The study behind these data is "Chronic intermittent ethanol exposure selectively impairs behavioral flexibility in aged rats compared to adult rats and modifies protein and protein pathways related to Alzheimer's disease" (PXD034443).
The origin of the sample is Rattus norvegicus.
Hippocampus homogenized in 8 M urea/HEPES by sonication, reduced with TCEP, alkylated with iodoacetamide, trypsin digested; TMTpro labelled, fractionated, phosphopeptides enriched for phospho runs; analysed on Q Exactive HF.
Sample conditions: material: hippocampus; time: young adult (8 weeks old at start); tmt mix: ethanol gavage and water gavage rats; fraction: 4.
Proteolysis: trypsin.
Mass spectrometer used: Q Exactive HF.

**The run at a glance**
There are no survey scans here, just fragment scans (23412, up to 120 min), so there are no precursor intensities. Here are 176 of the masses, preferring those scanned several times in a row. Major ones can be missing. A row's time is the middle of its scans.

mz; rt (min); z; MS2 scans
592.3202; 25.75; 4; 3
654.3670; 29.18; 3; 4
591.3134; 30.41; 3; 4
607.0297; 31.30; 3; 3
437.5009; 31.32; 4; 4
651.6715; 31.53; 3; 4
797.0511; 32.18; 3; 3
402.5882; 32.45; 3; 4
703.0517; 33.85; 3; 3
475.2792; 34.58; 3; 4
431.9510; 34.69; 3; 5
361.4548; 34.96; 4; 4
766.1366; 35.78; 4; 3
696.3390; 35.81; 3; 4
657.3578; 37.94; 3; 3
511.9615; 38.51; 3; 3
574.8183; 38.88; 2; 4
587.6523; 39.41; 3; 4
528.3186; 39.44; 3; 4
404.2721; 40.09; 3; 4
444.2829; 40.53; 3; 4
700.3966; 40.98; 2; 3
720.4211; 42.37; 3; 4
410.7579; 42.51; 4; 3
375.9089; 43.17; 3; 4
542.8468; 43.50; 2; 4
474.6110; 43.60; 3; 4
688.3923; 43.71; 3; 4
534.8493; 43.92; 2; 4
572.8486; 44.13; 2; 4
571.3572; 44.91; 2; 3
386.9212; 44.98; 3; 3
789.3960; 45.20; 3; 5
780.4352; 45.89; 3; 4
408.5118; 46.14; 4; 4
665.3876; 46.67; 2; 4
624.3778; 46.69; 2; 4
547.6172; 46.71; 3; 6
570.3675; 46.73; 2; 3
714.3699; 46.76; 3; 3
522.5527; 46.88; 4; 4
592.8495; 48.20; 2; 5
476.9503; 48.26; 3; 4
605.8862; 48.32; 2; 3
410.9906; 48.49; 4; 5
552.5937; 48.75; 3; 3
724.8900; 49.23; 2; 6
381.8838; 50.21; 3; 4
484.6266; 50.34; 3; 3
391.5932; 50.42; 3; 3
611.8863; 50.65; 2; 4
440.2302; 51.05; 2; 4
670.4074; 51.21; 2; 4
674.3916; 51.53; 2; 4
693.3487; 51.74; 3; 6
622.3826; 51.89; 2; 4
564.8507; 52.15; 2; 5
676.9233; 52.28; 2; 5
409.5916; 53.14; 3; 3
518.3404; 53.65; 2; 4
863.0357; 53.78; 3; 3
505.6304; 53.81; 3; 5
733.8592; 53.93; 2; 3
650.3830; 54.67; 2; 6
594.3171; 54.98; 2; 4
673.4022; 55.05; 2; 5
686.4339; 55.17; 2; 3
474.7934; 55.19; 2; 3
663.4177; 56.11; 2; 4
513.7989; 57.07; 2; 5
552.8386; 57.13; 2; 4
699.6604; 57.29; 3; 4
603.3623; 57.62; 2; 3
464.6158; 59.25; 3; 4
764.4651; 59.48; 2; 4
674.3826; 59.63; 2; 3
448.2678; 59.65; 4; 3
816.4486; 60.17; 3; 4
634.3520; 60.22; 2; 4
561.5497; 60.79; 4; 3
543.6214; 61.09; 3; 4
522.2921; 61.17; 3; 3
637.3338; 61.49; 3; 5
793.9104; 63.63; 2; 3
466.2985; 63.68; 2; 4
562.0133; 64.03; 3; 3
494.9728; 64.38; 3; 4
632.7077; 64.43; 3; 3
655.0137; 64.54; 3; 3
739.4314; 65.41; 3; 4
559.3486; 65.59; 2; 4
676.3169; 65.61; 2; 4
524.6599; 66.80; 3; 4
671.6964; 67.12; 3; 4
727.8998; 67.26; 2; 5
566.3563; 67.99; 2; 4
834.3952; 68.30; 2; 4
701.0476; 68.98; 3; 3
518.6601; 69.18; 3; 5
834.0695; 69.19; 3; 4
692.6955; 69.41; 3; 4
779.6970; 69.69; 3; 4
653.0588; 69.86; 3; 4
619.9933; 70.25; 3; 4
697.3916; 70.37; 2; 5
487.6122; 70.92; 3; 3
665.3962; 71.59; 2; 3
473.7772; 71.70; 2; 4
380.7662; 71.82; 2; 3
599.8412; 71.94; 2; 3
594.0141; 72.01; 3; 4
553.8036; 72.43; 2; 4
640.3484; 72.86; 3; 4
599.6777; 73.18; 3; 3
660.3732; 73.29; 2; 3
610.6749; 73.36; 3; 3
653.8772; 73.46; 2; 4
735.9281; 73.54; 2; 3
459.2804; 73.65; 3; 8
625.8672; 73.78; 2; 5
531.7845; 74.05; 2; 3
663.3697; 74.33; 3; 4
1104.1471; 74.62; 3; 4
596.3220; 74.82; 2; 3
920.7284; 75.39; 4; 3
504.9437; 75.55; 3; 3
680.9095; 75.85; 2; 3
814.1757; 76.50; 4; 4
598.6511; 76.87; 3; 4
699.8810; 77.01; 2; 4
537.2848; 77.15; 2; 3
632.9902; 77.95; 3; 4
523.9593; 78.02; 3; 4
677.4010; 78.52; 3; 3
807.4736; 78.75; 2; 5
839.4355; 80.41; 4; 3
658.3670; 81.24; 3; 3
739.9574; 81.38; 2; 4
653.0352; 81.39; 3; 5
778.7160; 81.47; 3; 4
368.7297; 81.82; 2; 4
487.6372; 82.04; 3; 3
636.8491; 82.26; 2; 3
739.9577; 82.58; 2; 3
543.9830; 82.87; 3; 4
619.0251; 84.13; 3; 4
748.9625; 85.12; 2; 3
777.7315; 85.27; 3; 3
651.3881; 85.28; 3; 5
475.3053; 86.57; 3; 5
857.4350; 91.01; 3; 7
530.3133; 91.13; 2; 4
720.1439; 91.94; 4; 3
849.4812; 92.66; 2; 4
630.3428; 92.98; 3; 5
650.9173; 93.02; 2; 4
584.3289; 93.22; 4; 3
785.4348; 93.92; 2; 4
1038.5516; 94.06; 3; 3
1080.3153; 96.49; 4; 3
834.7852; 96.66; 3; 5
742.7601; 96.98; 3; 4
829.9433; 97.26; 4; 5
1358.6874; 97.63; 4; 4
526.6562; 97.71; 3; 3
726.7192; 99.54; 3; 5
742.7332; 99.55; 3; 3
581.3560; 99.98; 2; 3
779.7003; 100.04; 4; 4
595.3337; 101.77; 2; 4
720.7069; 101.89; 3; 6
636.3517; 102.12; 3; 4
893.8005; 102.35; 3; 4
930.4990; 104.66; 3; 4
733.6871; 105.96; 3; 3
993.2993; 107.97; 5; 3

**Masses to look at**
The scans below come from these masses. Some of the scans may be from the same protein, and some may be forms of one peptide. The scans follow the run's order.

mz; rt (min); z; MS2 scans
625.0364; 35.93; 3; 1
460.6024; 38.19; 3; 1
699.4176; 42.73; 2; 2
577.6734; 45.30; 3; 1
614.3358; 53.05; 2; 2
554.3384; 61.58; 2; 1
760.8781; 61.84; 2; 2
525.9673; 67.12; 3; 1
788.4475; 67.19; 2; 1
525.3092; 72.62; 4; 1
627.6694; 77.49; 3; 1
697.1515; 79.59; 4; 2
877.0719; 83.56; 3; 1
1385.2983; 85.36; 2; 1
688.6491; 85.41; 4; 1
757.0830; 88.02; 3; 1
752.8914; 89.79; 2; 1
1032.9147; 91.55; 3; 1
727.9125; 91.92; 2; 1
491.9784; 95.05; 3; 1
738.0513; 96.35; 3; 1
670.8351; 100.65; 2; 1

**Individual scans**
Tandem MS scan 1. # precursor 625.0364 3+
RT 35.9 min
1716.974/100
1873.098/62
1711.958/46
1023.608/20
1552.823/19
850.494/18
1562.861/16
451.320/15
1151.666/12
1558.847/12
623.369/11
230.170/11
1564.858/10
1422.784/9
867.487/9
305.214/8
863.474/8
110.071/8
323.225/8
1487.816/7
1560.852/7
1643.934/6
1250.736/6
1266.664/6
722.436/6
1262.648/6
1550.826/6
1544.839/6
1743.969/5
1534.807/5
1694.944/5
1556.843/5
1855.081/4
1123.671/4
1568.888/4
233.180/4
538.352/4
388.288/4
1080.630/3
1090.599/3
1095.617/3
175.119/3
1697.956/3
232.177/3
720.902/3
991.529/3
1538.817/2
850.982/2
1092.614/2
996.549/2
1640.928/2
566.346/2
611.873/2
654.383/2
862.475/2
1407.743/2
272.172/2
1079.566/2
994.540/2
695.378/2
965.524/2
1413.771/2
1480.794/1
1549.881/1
Peptide call: [TMTpro]-GK[TMTpro]NDGAVGDK[TMTpro] (prob. 99%)
Protein: CAP-GLY domain containing linker protein family, member 4 (Clip4, A0ABK0M3V3)
Ion assignments: 451.320 is y1 | 566.346 is y2 | 623.369 is y3 | 722.436 is y4 | 850.494 is y6 | 965.524 is y7 | 1079.566 is y8 | 1023.608 is b4 | 1080.630 is b5 | 1151.666 is b6 | 1250.736 is b7 | 654.383 is b8++ | 1422.784 is b9 | 1123.671 is a6 | 1873.098 is prec | 305.214 is whole tag

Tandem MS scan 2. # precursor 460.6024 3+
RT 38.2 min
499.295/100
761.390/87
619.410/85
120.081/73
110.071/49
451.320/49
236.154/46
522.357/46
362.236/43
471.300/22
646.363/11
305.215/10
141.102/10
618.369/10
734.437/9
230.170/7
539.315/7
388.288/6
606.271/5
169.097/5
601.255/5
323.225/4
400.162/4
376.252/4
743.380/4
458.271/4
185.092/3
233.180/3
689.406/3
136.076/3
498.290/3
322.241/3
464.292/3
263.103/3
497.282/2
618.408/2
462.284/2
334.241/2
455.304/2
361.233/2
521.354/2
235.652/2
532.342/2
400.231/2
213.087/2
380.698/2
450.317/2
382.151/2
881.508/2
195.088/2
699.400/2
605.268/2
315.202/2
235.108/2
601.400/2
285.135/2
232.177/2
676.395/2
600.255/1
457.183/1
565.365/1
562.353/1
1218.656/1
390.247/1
Peptide call: [TMTpro]-GHFDPAK[TMTpro] (prob. 99%)
Protein: Epithelial discoidin domain-containing receptor 1 (Ddr1, Q63474)
Ion assignments: 451.320 is y1 | 522.357 is y2 | 619.410 is y3 | 734.437 is y4 | 881.508 is y5 | 362.236 is b1 | 499.295 is b2 | 646.363 is b3 | 761.390 is b4 | 601.400 is y3-H2O | 743.380 is b4-H2O | 334.241 is a1 | 471.300 is a2 | 618.369 is a3 | 141.102 is internal-PA-CO | 169.097 is internal-PA | 185.092 is internal-DP-CO | 213.087 is internal-DP | 235.108 is internal-FD-CO | 263.103 is internal-FD | 285.135 is internal-HF | 400.162 is internal-HFD | 110.071 is Imm-H | 120.081 is Imm-F | 305.215 is whole tag

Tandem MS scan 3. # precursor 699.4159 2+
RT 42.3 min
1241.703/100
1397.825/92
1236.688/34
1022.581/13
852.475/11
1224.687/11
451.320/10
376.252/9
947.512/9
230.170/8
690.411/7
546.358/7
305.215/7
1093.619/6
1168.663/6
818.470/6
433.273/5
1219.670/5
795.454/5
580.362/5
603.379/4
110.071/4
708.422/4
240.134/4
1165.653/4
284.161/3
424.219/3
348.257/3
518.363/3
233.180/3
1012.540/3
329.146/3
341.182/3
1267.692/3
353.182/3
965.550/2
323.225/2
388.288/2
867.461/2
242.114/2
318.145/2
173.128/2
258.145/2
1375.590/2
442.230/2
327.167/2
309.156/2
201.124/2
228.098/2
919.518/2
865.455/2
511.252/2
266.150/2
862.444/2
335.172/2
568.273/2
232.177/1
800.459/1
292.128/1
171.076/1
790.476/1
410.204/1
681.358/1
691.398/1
Peptide call: [TMTpro]-AGLGSQEK[TMTpro] (prob. 99%)
Protein: SH3 and multiple ankyrin repeat domains protein 1 (Shank1, Q9WV48)
Ion assignments: 451.320 is y1 | 580.362 is y2 | 708.422 is y3 | 795.454 is y4 | 852.475 is y5 | 1022.581 is y7 | 376.252 is b1 | 433.273 is b2 | 546.358 is b3 | 603.379 is b4 | 690.411 is b5 | 818.470 is b6 | 947.512 is b7 | 691.398 is y3-NH3 | 800.459 is b6-H2O | 348.257 is a1 | 518.363 is a3 | 790.476 is a6 | 919.518 is a7 | 1397.825 is prec | 240.134 is internal-LGS-H2O | 258.145 is internal-LGS | 305.215 is whole tag

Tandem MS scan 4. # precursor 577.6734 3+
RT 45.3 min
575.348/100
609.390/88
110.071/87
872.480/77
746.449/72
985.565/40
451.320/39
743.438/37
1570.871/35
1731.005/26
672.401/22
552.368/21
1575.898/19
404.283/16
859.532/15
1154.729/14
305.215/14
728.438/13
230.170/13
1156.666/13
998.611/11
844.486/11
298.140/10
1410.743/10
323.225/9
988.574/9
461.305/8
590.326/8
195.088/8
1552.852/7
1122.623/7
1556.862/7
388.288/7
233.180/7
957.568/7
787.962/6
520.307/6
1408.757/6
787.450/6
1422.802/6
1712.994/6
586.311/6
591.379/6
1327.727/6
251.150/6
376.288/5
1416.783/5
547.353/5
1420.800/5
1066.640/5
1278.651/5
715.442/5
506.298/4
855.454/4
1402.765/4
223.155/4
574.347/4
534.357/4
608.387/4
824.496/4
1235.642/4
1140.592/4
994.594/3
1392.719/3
Peptide call: [TMTpro]-VGNPAELHGTK[TMTpro] (prob. 99%)
Protein: Similar to RalBP1 associated Eps domain containing protein 2 (RalBP1-interacting protein 2) (Predicted) (Reps2, A6K2P2)
Ion assignments: 451.320 is y1 | 552.368 is y2 | 609.390 is y3 | 746.449 is y4 | 859.532 is y5 | 988.574 is y6 | 1156.666 is y8 | 1327.727 is y10 | 404.283 is b1 | 461.305 is b2 | 575.348 is b3 | 672.401 is b4 | 743.438 is b5 | 872.480 is b6 | 985.565 is b7 | 1122.623 is b8 | 590.326 is b9++ | 534.357 is y2-H2O | 591.379 is y3-H2O | 728.438 is y4-H2O | 855.454 is b6-NH3 | 376.288 is a1 | 547.353 is a3 | 715.442 is a5 | 844.486 is a6 | 957.568 is a7 | 1731.005 is prec | 195.088 is internal-HG | 223.155 is internal-LH-CO | 251.150 is internal-LH | 298.140 is internal-PAE | 110.071 is Imm-H | 305.215 is whole tag

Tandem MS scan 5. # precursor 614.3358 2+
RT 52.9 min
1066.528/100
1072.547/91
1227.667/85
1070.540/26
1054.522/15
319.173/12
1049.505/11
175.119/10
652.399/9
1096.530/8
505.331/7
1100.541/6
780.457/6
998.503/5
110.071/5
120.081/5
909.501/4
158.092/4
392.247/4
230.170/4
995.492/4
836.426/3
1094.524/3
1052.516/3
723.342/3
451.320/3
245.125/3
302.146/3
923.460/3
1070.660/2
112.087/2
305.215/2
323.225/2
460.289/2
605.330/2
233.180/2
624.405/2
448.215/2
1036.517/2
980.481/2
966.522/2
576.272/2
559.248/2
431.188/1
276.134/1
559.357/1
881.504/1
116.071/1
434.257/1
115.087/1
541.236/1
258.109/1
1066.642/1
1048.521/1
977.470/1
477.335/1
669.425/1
Peptide call: [TMTpro]-SLFQEGSR (prob. 99%)
Protein: Vesicular inhibitory amino acid transporter (Slc32a1, O35458)
Ion assignments: 175.119 is y1 | 319.173 is y3 | 448.215 is y4 | 576.272 is y5 | 723.342 is y6 | 836.426 is y7 | 392.247 is b1 | 505.331 is b2 | 652.399 is b3 | 780.457 is b4 | 909.501 is b5 | 966.522 is b6 | 158.092 is y1-NH3 | 245.125 is y2-NH3 | 302.146 is y3-NH3 | 431.188 is y4-NH3 | 559.248 is y5-NH3 | 477.335 is a2 | 624.405 is a3 | 881.504 is a5 | 605.330 is prec-H2O++ | 1227.667 is prec | 112.087 is Imm-R-NH3 | 120.081 is Imm-F | 305.215 is whole tag

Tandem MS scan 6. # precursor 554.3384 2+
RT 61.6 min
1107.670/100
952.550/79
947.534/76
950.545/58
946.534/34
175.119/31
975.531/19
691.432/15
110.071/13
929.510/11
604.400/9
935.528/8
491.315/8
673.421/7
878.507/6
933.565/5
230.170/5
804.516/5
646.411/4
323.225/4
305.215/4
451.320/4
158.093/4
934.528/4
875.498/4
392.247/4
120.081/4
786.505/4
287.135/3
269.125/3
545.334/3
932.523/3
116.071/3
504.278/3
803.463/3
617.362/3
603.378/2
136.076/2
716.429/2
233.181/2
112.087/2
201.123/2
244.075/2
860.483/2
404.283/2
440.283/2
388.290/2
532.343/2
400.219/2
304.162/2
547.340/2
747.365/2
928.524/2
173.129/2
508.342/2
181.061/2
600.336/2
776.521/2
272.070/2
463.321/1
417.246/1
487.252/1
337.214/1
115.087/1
Peptide call: [TMTpro]-SVLSLER (prob. 50%); else [TMTpro]-SVISLER (prob. 50%)
The sequence fits with Ile and with Leu.
Protein: Protein FAM221B (Fam221b, Q66HD8)
Ion assignments, assuming the first: 175.119 is y1 | 304.162 is y2 | 417.246 is y3 | 504.278 is y4 | 617.362 is y5 | 716.429 is y6 | 392.247 is b1 | 491.315 is b2 | 604.400 is b3 | 691.432 is b4 | 804.516 is b5 | 933.565 is b6 | 158.093 is y1-NH3 | 287.135 is y2-NH3 | 400.219 is y3-NH3 | 487.252 is y4-NH3 | 600.336 is y5-NH3 | 673.421 is b4-H2O | 786.505 is b5-H2O | 463.321 is a2 | 776.521 is a5 | 545.334 is prec-H2O++ | 1107.670 is prec | 112.087 is Imm-R-NH3 | 305.215 is whole tag

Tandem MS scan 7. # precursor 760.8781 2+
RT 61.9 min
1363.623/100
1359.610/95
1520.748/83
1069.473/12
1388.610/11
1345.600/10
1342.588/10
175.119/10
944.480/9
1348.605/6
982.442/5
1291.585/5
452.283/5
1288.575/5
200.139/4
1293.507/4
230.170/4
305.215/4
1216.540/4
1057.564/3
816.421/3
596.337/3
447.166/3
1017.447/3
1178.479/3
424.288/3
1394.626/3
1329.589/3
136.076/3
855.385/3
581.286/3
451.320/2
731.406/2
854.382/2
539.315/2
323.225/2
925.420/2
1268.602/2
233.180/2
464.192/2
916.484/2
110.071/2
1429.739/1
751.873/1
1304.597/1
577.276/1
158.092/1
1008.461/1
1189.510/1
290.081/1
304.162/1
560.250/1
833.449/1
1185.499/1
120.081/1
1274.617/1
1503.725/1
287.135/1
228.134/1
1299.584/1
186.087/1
Peptide call: [TMTpro]-FSGYGQLC[Carbamidomethyl]ER (prob. 99%)
Protein: Required for meiotic nuclear division 5 homolog A (Rmnd5a, A0ABK0M194)
Ion assignments: 175.119 is y1 | 304.162 is y2 | 464.192 is y3 | 577.276 is y4 | 925.420 is y7 | 982.442 is y8 | 1069.473 is y9 | 452.283 is b1 | 539.315 is b2 | 596.337 is b3 | 816.421 is b5 | 944.480 is b6 | 1057.564 is b7 | 158.092 is y1-NH3 | 287.135 is y2-NH3 | 447.166 is y3-NH3 | 560.250 is y4-NH3 | 424.288 is a1 | 916.484 is a6 | 751.873 is prec-H2O++ | 1520.748 is prec | 120.081 is Imm-F | 136.076 is Imm-Y | 305.215 is whole tag

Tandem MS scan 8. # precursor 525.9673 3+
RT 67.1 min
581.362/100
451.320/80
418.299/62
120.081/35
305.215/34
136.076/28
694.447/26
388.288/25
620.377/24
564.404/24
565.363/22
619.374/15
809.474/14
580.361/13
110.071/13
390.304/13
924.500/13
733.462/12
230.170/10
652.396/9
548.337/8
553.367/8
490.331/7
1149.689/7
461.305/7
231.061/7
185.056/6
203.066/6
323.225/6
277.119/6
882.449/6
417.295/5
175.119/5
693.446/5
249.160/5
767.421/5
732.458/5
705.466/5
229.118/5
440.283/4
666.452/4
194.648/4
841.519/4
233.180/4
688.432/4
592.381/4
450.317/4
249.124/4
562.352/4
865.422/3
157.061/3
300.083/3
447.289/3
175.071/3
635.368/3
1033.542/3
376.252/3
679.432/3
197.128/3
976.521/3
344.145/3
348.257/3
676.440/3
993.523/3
Peptide call: [TMTpro]-IYIDDSNK[TMTpro] (prob. 99%)
Protein: Phosphatidylinositol 5-phosphate 4-kinase type-2 alpha (Pip4k2a, Q9R0I8)
Ion assignments: 451.320 is y1 | 565.363 is y2 | 652.396 is y3 | 767.421 is y4 | 882.449 is y5 | 418.299 is b1 | 581.362 is b2 | 694.447 is b3 | 809.474 is b4 | 924.500 is b5 | 548.337 is y2-NH3 | 635.368 is y3-NH3 | 865.422 is y5-NH3 | 676.440 is b3-H2O | 993.523 is b6-H2O | 390.304 is a1 | 553.367 is a2 | 666.452 is a3 | 175.071 is internal-DS-CO | 185.056 is internal-DS-H2O | 203.066 is internal-DS | 229.118 is internal-ID | 231.061 is internal-DD | 344.145 is internal-IDD | 136.076 is Imm-Y | 305.215 is whole tag

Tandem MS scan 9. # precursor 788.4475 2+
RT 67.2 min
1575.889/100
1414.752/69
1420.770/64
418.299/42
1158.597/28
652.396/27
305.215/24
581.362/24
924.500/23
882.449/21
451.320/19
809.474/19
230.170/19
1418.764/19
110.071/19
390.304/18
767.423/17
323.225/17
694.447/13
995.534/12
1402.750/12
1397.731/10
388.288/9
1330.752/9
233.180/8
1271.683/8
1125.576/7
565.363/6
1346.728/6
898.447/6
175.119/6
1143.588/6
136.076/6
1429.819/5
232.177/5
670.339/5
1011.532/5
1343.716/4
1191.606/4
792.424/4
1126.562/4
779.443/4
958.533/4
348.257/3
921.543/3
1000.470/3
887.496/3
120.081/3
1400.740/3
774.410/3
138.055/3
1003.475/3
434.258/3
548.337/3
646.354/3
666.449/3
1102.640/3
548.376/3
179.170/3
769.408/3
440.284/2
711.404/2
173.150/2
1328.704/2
Same neutral mass as scan 8, at another charge and at about the same time. The peaks in common include scan 8's b3, b4, b5, y1, y2, y3, y4 and y5.
Peptide call: [TMTpro]-IYIDDSNK[TMTpro] (prob. 99%)
Protein: Phosphatidylinositol 5-phosphate 4-kinase type-2 alpha (Pip4k2a, Q9R0I8)
Ion assignments: 451.320 is y1 | 565.363 is y2 | 652.396 is y3 | 767.423 is y4 | 882.449 is y5 | 995.534 is y6 | 1158.597 is y7 | 418.299 is b1 | 581.362 is b2 | 694.447 is b3 | 809.474 is b4 | 924.500 is b5 | 1011.532 is b6 | 1125.576 is b7 | 548.337 is y2-NH3 | 390.304 is a1 | 666.449 is a3 | 779.443 is prec-H2O++ | 1575.889 is prec | 136.076 is Imm-Y | 305.215 is whole tag

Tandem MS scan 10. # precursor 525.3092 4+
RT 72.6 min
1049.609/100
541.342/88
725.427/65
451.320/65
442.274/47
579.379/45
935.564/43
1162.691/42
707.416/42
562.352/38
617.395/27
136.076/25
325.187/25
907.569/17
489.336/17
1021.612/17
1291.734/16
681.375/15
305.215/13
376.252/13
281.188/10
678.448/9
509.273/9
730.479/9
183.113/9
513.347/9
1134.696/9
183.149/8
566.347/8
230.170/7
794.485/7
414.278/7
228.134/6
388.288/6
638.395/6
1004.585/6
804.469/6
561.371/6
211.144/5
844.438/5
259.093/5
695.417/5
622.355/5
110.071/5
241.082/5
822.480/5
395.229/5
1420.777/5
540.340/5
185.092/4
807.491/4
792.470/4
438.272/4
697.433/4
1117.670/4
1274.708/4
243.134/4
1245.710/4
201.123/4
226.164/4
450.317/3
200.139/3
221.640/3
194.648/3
Peptide call: [TMTpro]-HVPSPLNLEEVQK[TMTpro] (prob. 99%)
Protein: SH3-containing GRB2-like protein 3-interacting protein 1 (Sgip1, P0DJJ3)
Ion assignments: 451.320 is y1 | 226.164 is y1++ | 579.379 is y2 | 678.448 is y3 | 807.491 is y4 | 442.274 is b1 | 221.640 is b1++ | 541.342 is b2 | 638.395 is b3 | 725.427 is b4 | 822.480 is b5 | 935.564 is b6 | 1049.609 is b7 | 1162.691 is b8 | 1291.734 is b9 | 1420.777 is b10 | 561.371 is y2-H2O | 562.352 is y2-NH3 | 707.416 is b4-H2O | 804.469 is b5-H2O | 1274.708 is b9-NH3 | 414.278 is a1 | 513.347 is a2 | 697.433 is a4 | 794.485 is a5 | 907.569 is a6 | 1021.612 is a7 | 1134.696 is a8 | 183.149 is internal-PL-CO | 185.092 is internal-PS | 200.139 is internal-LN-CO | 211.144 is internal-PL | 228.134 is internal-LN | 241.082 is internal-EE-H2O | 243.134 is internal-LE | 259.093 is internal-EE | 325.187 is internal-PLN | 395.229 is internal-PSPL | 438.272 is internal-PLNL | 509.273 is internal-PSPLN | 622.355 is internal-PSPLNL | 110.071 is Imm-H | 305.215 is whole tag

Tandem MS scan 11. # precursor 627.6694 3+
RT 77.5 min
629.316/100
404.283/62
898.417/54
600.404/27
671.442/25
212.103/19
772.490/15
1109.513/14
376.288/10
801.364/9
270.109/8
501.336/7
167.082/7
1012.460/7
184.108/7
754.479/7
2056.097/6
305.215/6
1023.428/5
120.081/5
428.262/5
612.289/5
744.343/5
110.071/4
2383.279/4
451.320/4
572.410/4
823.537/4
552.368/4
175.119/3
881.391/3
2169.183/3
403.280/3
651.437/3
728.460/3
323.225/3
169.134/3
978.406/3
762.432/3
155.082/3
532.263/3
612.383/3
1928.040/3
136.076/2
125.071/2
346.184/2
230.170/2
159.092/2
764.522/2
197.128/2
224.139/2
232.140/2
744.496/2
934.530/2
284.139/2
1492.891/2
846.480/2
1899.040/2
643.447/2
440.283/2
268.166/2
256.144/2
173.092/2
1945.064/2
Peptide call: [TMTpro]-VPVATPNPGDPWNGR (prob. 99%)
Protein: E3 ubiquitin-protein ligase CBL (Cbl, A0A8I6G3R2)
Ion assignments: 175.119 is y1 | 232.140 is y2 | 346.184 is y3 | 532.263 is y4 | 629.316 is y5 | 744.343 is y6 | 801.364 is y7 | 898.417 is y8 | 1012.460 is y9 | 1109.513 is y10 | 404.283 is b1 | 501.336 is b2 | 600.404 is b3 | 671.442 is b4 | 772.490 is b5 | 612.289 is y5-NH3 | 881.391 is y8-NH3 | 754.479 is b5-H2O | 376.288 is a1 | 572.410 is a3 | 643.447 is a4 | 744.496 is a5 | 155.082 is internal-PG | 169.134 is internal-PV-CO | 173.092 is internal-AT | 184.108 is internal-PN-CO | 197.128 is internal-PV | 212.103 is internal-PN | 256.144 is internal-PW-CO | 268.166 is internal-PVA | 270.109 is internal-PGD | 284.139 is internal-PW | 159.092 is Imm-W | 305.215 is whole tag

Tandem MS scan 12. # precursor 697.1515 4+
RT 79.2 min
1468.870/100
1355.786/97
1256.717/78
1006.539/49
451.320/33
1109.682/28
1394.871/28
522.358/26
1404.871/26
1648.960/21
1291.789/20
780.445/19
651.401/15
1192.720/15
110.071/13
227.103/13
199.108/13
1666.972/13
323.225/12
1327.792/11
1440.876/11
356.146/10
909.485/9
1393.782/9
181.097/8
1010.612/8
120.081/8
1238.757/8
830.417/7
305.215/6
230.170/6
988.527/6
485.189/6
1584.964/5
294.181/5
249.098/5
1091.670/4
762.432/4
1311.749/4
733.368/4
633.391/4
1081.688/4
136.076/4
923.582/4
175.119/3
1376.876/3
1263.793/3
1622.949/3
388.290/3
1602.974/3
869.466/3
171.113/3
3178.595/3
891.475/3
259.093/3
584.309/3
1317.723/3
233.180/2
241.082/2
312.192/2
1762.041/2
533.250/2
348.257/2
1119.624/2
Peptide call: [TMTpro]-K[TMTpro]GESVM[Oxidation]VLPTLPEEEAK[TMTpro] (prob. 99%)
Protein: Peroxiredoxin-6 (Prdx6, O35244)
Ion assignments: 451.320 is y1 | 522.358 is y2 | 651.401 is y3 | 780.445 is y4 | 909.485 is y5 | 1006.539 is y6 | 1119.624 is y7 | 1317.723 is y9 | 923.582 is b3 | 1010.612 is b4 | 1109.682 is b5 | 1256.717 is b6 | 1355.786 is b7 | 1468.870 is b8 | 1666.972 is b10 | 633.391 is y3-H2O | 762.432 is y4-H2O | 891.475 is y5-H2O | 988.527 is y6-H2O | 1091.670 is b5-H2O | 1192.720 is b6-CH4SO | 1291.789 is b7-CH4SO | 1404.871 is b8-CH4SO | 1602.974 is b10-CH4SO | 1648.960 is b10-H2O | 1762.041 is b11-H2O | 1081.688 is a5 | 1327.792 is a7 | 1440.876 is a8 | 171.113 is internal-PT-CO | 181.097 is internal-PT-H2O | 199.108 is internal-PT | 227.103 is internal-PE | 241.082 is internal-EE-H2O | 259.093 is internal-EE | 294.181 is internal-LPT-H2O | 312.192 is internal-LPT | 356.146 is internal-PEE | 485.189 is internal-PEEE | 305.215 is whole tag

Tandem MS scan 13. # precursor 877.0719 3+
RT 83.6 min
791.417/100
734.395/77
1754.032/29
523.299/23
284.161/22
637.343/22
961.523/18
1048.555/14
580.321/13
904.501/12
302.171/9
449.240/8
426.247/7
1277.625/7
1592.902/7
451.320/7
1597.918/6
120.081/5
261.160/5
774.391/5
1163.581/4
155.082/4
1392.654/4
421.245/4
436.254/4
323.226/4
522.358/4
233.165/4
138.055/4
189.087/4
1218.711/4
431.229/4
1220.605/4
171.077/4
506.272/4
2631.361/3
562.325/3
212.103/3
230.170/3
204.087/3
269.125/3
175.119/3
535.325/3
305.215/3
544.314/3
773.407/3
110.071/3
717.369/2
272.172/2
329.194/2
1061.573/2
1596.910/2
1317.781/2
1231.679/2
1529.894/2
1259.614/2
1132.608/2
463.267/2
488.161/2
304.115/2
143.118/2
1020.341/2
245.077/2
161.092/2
Peptide call: STLFLSTDAGDEDGGDSGLGPGGPPGPR (prob. 99%)
Protein: SH3 and multiple ankyrin repeat domains protein 1 (Shank1, Q9WV48)
Ion assignments: 175.119 is y1 | 272.172 is y2 | 329.194 is y3 | 426.247 is y4 | 523.299 is y5 | 580.321 is y6 | 637.343 is y7 | 734.395 is y8 | 791.417 is y9 | 904.501 is y10 | 961.523 is y11 | 1048.555 is y12 | 1163.581 is y13 | 1220.605 is y14 | 1277.625 is y15 | 1392.654 is y16 | 189.087 is b2 | 302.171 is b3 | 449.240 is b4 | 562.325 is b5 | 506.272 is y5-NH3 | 717.369 is y8-NH3 | 774.391 is y9-NH3 | 1259.614 is y15-H2O | 171.077 is b2-H2O | 284.161 is b3-H2O | 431.229 is b4-H2O | 544.314 is b5-H2O | 161.092 is a2 | 421.245 is a4 | 155.082 is internal-GP | 212.103 is internal-GPG | 233.165 is internal-LF-CO | 245.077 is internal-DE | 261.160 is internal-LF | 269.125 is internal-GPGG | 304.115 is internal-STD | 120.081 is Imm-F

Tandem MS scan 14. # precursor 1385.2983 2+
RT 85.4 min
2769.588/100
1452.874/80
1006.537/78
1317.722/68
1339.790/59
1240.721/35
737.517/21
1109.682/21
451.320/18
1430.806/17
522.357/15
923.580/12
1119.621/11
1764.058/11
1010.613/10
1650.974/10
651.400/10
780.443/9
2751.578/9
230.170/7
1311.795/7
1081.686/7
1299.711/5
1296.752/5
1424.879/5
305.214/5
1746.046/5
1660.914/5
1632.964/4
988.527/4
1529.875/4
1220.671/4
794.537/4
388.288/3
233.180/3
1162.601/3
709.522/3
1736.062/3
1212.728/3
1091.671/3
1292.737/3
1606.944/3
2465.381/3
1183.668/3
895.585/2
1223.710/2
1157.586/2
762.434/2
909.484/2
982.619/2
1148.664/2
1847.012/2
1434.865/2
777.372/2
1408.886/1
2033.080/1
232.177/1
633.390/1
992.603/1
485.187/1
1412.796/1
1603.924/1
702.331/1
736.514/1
Compared with scan 12, the neutral mass is about 15.99 Da lighter. Shared peaks include scan 12's y1, y2, y3, y4, y5, y6, y7 and y9. Shifted by that mass: that scan's b6 to 1240.721, b7 to 1339.790, b8 to 1452.874, b10 to 1650.974.
Peptide call: [TMTpro]-K[TMTpro]GESVMVLPTLPEEEAK[TMTpro] (prob. 99%)
Protein: Peroxiredoxin-6 (Prdx6, O35244)
Ion assignments: 451.320 is y1 | 522.357 is y2 | 651.400 is y3 | 780.443 is y4 | 909.484 is y5 | 1006.537 is y6 | 1119.621 is y7 | 1220.671 is y8 | 1317.722 is y9 | 1430.806 is y10 | 1529.875 is y11 | 1660.914 is y12 | 1847.012 is y14 | 988.527 is y15++ | 2033.080 is y16 | 737.517 is b1 | 794.537 is b2 | 923.580 is b3 | 1010.613 is b4 | 1109.682 is b5 | 1240.721 is b6 | 1339.790 is b7 | 1452.874 is b8 | 1650.974 is b10 | 1764.058 is b11 | 633.390 is y3-H2O | 762.434 is y4-H2O | 1299.711 is y9-H2O | 1412.796 is y10-H2O | 992.603 is b4-H2O | 1091.671 is b5-H2O | 1434.865 is b8-H2O | 1632.964 is b10-H2O | 1746.046 is b11-H2O | 709.522 is a1 | 895.585 is a3 | 982.619 is a4 | 1081.686 is a5 | 1212.728 is a6 | 1311.795 is a7 | 1424.879 is a8 | 1736.062 is a11 | 2769.588 is prec | 485.187 is internal-PEEE | 305.214 is whole tag

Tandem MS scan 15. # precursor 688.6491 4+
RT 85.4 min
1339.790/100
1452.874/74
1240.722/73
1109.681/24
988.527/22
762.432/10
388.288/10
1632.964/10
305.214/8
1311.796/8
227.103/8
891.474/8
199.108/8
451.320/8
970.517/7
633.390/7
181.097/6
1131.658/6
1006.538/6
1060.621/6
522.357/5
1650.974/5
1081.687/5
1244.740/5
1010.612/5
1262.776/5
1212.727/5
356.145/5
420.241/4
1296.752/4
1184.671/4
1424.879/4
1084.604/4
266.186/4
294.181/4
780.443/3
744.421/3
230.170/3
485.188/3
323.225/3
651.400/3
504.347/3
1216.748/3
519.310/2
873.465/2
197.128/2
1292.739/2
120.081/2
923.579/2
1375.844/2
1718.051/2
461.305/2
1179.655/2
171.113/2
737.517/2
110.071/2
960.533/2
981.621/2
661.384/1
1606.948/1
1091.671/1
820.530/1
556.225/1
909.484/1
Peptide call: unknown

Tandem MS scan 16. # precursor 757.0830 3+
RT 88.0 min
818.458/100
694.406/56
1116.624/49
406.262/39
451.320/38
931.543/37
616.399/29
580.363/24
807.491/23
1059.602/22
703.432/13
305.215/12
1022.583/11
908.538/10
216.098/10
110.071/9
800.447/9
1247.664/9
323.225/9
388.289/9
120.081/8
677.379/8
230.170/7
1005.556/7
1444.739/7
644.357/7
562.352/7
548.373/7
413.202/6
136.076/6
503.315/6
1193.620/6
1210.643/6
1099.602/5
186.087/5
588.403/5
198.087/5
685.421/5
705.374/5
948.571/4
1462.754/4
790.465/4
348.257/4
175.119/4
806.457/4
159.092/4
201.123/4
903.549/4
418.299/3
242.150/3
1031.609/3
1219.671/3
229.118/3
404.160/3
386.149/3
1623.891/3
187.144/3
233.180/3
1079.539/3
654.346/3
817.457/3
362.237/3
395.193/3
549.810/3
Peptide call: [TMTpro]-TPLSDLQGMNTLNEK[TMTpro] (prob. 99%)
Protein: Unconventional myosin-IXa (Myo9a, Q9Z1N3)
Ion assignments: 451.320 is y1 | 580.363 is y2 | 694.406 is y3 | 807.491 is y4 | 908.538 is y5 | 1022.583 is y6 | 1210.643 is y8 | 406.262 is b1 | 503.315 is b2 | 616.399 is b3 | 703.432 is b4 | 818.458 is b5 | 931.543 is b6 | 1059.602 is b7 | 1116.624 is b8 | 1247.664 is b9 | 1462.754 is b11 | 562.352 is y2-H2O | 677.379 is y3-NH3 | 790.465 is y4-NH3 | 1005.556 is y6-NH3 | 1193.620 is y8-NH3 | 685.421 is b4-H2O | 800.447 is b5-H2O | 1099.602 is b8-NH3 | 1444.739 is b11-H2O | 588.403 is a3 | 903.549 is a6 | 1031.609 is a7 | 1219.671 is a9 | 186.087 is internal-QG | 198.087 is internal-NT-H2O | 201.123 is internal-LS | 216.098 is internal-NT | 229.118 is internal-DL | 242.150 is internal-LQ | 404.160 is internal-GMNT | 413.202 is internal-PLSD | 654.346 is internal-PLSDLQ | 305.215 is whole tag

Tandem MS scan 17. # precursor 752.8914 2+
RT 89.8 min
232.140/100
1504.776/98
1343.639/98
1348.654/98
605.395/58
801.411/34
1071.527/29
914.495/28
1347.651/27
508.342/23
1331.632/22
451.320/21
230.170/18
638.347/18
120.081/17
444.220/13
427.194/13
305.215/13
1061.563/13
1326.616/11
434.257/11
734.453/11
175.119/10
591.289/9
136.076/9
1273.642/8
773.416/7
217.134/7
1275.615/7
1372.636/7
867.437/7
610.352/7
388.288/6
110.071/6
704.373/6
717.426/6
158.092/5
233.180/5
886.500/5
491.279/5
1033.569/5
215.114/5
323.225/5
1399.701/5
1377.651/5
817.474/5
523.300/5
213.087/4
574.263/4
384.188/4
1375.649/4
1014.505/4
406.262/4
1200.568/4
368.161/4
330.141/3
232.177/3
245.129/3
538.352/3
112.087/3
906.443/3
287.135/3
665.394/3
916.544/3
Peptide call: [TMTpro]-EGFYLFPDGR (prob. 99%)
Protein: E3 ubiquitin-protein ligase CBL (Cbl, A0A8I6G3R2)
Ion assignments: 175.119 is y1 | 232.140 is y2 | 444.220 is y4 | 591.289 is y5 | 704.373 is y6 | 867.437 is y7 | 1014.505 is y8 | 1071.527 is y9 | 434.257 is b1 | 491.279 is b2 | 638.347 is b3 | 801.411 is b4 | 914.495 is b5 | 1061.563 is b6 | 1273.642 is b8 | 158.092 is y1-NH3 | 215.114 is y2-NH3 | 330.141 is y3-NH3 | 427.194 is y4-NH3 | 574.263 is y5-NH3 | 406.262 is a1 | 610.352 is a3 | 773.416 is a4 | 886.500 is a5 | 1033.569 is a6 | 1504.776 is prec | 368.161 is internal-GFY | 112.087 is Imm-R-NH3 | 120.081 is Imm-F | 136.076 is Imm-Y | 305.215 is whole tag

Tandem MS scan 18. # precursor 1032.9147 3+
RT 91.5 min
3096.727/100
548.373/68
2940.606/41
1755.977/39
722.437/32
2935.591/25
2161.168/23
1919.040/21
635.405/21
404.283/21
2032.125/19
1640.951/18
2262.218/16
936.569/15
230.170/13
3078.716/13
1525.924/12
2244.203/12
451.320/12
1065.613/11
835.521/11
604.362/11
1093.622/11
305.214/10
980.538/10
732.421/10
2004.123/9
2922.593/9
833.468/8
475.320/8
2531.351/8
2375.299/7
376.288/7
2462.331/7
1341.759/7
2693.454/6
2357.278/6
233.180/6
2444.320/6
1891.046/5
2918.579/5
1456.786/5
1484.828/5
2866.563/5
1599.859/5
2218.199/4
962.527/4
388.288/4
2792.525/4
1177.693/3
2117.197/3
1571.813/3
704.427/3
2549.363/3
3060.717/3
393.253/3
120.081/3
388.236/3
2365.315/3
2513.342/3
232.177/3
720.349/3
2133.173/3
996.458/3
Peptide call: [TMTpro]-VAEQTFIK[TMTpro]DDYLETLSSPK[TMTpro] (prob. 99%)
Protein: SH3-containing GRB2-like protein 3-interacting protein 1 (Sgip1, P0DJJ3)
Ion assignments: 451.320 is y1 | 548.373 is y2 | 635.405 is y3 | 722.437 is y4 | 835.521 is y5 | 936.569 is y6 | 1065.613 is y7 | 1341.759 is y9 | 1456.786 is y10 | 1571.813 is y11 | 2004.123 is y12 | 2117.197 is y13 | 2365.315 is y15 | 2693.454 is y18 | 404.283 is b1 | 475.320 is b2 | 604.362 is b3 | 732.421 is b4 | 833.468 is b5 | 980.538 is b6 | 1093.622 is b7 | 1525.924 is b8 | 1640.951 is b9 | 1755.977 is b10 | 1919.040 is b11 | 2032.125 is b12 | 2161.168 is b13 | 2262.218 is b14 | 2375.299 is b15 | 2462.331 is b16 | 2549.363 is b17 | 704.427 is y4-H2O | 962.527 is b6-H2O | 2244.203 is b14-H2O | 2357.278 is b15-H2O | 2444.320 is b16-H2O | 2531.351 is b17-H2O | 376.288 is a1 | 1891.046 is a11 | 2133.173 is a13 | 3096.727 is prec | 120.081 is Imm-F | 305.214 is whole tag

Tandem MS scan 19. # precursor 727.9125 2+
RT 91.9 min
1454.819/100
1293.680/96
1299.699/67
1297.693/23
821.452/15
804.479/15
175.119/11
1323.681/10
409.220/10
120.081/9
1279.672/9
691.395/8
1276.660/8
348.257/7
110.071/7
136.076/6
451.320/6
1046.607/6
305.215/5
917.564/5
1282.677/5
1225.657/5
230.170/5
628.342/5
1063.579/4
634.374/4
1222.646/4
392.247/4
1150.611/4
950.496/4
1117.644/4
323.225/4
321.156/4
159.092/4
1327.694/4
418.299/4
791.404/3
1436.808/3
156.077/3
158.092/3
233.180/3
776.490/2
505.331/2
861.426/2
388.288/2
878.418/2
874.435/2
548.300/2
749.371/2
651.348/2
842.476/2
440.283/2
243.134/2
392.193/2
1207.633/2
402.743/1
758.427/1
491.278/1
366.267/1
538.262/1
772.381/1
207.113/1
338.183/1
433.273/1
Peptide call: [TMTpro]-SLEGLIEAYR (prob. 99%)
Protein: Vesicular inhibitory amino acid transporter (Slc32a1, O35458)
Ion assignments: 175.119 is y1 | 338.183 is y2 | 409.220 is y3 | 538.262 is y4 | 651.348 is y5 | 821.452 is y7 | 950.496 is y8 | 1063.579 is y9 | 392.247 is b1 | 505.331 is b2 | 634.374 is b3 | 691.395 is b4 | 804.479 is b5 | 917.564 is b6 | 1046.607 is b7 | 1117.644 is b8 | 158.092 is y1-NH3 | 321.156 is y2-NH3 | 392.193 is y3-NH3 | 1454.819 is prec | 136.076 is Imm-Y | 305.215 is whole tag

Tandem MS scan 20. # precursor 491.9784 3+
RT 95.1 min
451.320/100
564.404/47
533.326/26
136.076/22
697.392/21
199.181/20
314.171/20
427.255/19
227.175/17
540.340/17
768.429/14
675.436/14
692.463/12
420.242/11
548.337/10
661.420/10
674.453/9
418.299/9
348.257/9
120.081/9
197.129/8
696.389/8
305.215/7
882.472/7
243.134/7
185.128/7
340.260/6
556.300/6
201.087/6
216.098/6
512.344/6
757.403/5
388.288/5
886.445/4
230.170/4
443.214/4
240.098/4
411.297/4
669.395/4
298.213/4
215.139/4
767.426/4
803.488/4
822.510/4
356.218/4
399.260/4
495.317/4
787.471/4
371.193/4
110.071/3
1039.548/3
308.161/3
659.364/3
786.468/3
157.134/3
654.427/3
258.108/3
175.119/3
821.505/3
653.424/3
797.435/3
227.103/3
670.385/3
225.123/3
Peptide call: ILLAELEQLK[TMTpro] (prob. 99%)
Protein: Vimentin (Vim, P31000)
Ion assignments: 451.320 is y1 | 564.404 is y2 | 692.463 is y3 | 821.505 is y4 | 227.175 is b2 | 340.260 is b3 | 411.297 is b4 | 540.340 is b5 | 653.424 is b6 | 674.453 is y3-H2O | 675.436 is y3-NH3 | 803.488 is y4-H2O | 199.181 is a2 | 512.344 is a5 | 157.134 is internal-LA-CO | 185.128 is internal-LA | 201.087 is internal-AE | 215.139 is internal-EL-CO | 225.123 is internal-EL-H2O | 240.098 is internal-EQ-H2O | 243.134 is internal-EL | 258.108 is internal-EQ | 298.213 is internal-LLA | 314.171 is internal-LAE | 371.193 is internal-LEQ | 427.255 is internal-LLAE | 443.214 is internal-AELE | 305.215 is whole tag

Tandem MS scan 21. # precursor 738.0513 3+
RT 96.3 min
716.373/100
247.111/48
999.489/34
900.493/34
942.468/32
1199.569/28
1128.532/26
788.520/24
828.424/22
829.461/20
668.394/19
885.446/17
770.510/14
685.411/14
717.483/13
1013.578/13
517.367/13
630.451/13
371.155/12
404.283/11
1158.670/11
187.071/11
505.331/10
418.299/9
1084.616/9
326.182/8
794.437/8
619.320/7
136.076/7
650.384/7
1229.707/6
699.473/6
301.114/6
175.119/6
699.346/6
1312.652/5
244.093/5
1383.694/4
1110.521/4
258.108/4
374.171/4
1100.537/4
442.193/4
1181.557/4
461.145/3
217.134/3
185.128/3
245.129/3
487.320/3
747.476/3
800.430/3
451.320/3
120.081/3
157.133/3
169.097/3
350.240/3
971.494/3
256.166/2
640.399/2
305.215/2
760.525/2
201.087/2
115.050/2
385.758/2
Peptide call: [TMTpro]-LSYC[Carbamidomethyl]GGGEALAIPFEPAR (prob. 99%)
Protein: UPF0598 protein C8orf82 homolog (Q642A4)
Ion assignments: 175.119 is y1 | 619.320 is y5 | 716.373 is y6 | 829.461 is y7 | 900.493 is y8 | 1013.578 is y9 | 1084.616 is y10 | 418.299 is b1 | 505.331 is b2 | 668.394 is b3 | 828.424 is b4 | 885.446 is b5 | 942.468 is b6 | 999.489 is b7 | 1128.532 is b8 | 1199.569 is b9 | 1312.652 is b10 | 1383.694 is b11 | 326.182 is y3-NH3 | 699.346 is y6-NH3 | 487.320 is b2-H2O | 650.384 is b3-H2O | 1110.521 is b8-H2O | 1181.557 is b9-H2O | 640.399 is a3 | 800.430 is a4 | 971.494 is a7 | 1100.537 is a8 | 115.050 is internal-GG | 157.133 is internal-AL-CO | 169.097 is internal-PA | 185.128 is internal-AL | 187.071 is internal-GE | 201.087 is internal-EA | 217.134 is internal-PF-CO | 244.093 is internal-GGE | 245.129 is internal-PF | 256.166 is internal-ALA | 258.108 is internal-GEA | 301.114 is internal-GGGE | 374.171 is internal-PFE | 120.081 is Imm-F | 136.076 is Imm-Y | 305.215 is whole tag

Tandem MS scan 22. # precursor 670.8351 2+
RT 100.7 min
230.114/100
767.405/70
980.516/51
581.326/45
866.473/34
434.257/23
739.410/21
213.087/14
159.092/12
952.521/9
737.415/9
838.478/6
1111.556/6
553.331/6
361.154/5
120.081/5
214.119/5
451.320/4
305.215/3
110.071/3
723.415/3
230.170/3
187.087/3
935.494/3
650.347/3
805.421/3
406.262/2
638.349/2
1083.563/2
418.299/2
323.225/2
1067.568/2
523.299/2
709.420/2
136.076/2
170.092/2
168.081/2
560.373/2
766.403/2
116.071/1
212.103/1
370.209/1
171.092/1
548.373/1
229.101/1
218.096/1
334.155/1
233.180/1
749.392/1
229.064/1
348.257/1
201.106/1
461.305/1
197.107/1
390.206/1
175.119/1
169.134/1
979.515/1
Peptide call: [TMTpro]-EFWVNMPN (prob. 98%)
Protein: SH3-containing GRB2-like protein 3-interacting protein 1 (Sgip1, P0DJJ3)
Ion assignments: 230.114 is y2 | 361.154 is y3 | 434.257 is b1 | 581.326 is b2 | 767.405 is b3 | 866.473 is b4 | 980.516 is b5 | 1111.556 is b6 | 212.103 is y2-H2O | 213.087 is y2-NH3 | 749.392 is b3-H2O | 406.262 is a1 | 553.331 is a2 | 739.410 is a3 | 838.478 is a4 | 952.521 is a5 | 1083.563 is a6 | 201.106 is internal-MP-CO | 214.119 is internal-VN | 229.101 is internal-MP | 334.155 is internal-FW | 120.081 is Imm-F | 159.092 is Imm-W | 305.215 is whole tag

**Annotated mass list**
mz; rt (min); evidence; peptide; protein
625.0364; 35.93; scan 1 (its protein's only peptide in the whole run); [TMTpro]-GK[TMTpro]NDGAVGDK[TMTpro]; Clip4 (rests on one peptide)
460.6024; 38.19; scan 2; [TMTpro]-GHFDPAK[TMTpro]; Ddr1
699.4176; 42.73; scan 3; [TMTpro]-AGLGSQEK[TMTpro]; Shank1
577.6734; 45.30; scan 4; [TMTpro]-VGNPAELHGTK[TMTpro]; Reps2
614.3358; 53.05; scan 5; [TMTpro]-SLFQEGSR; Slc32a1
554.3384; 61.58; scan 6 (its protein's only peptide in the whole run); [TMTpro]-SVLSLER (I or L uncertain); Fam221b (rests on one peptide)
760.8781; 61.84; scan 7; [TMTpro]-FSGYGQLC[Carbamidomethyl]ER; Rmnd5a
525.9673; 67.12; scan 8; [TMTpro]-IYIDDSNK[TMTpro]; Pip4k2a
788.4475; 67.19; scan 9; [TMTpro]-IYIDDSNK[TMTpro]; Pip4k2a
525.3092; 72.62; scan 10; [TMTpro]-HVPSPLNLEEVQK[TMTpro]; Sgip1
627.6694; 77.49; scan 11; [TMTpro]-VPVATPNPGDPWNGR; Cbl
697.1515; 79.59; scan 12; [TMTpro]-K[TMTpro]GESVM[Oxidation]VLPTLPEEEAK[TMTpro]; Prdx6
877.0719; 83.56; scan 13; STLFLSTDAGDEDGGDSGLGPGGPPGPR; Shank1
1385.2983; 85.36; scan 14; [TMTpro]-K[TMTpro]GESVMVLPTLPEEEAK[TMTpro]; Prdx6
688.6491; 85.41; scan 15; no label; -
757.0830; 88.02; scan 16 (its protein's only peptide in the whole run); [TMTpro]-TPLSDLQGMNTLNEK[TMTpro]; Myo9a (rests on one peptide)
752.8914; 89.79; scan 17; [TMTpro]-EGFYLFPDGR; Cbl
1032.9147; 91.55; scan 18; [TMTpro]-VAEQTFIK[TMTpro]DDYLETLSSPK[TMTpro]; Sgip1
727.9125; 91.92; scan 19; [TMTpro]-SLEGLIEAYR; Slc32a1
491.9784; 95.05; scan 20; ILLAELEQLK[TMTpro]; Vim
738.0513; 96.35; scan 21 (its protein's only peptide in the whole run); [TMTpro]-LSYC[Carbamidomethyl]GGGEALAIPFEPAR; UPF0598 protein C8orf82 homolog (Q642A4) (rests on one peptide)
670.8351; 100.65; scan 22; [TMTpro]-EFWVNMPN; Sgip1

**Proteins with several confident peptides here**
- Scans 3 and 13: 2 peptides of SH3 and multiple ankyrin repeat domains protein 1 (Shank1, Q9WV48). These scans cover residues 1258-1285 and 1430-1437 of its 2167 residues.
- Scans 5 and 19: 2 peptides of Vesicular inhibitory amino acid transporter (Slc32a1, O35458). These scans cover residues 408-415 and 511-520 of its 525 residues.
- Scans 10, 18 and 22: 3 peptides of SH3-containing GRB2-like protein 3-interacting protein 1 (Sgip1, P0DJJ3). These scans cover residues 368-380, 382-400 and 643-650 of its 827 residues.
- Scans 11 and 17: 2 peptides of E3 ubiquitin-protein ligase CBL (Cbl, A0A8I6G3R2). These scans cover residues 333-342 and 597-611 of its 914 residues.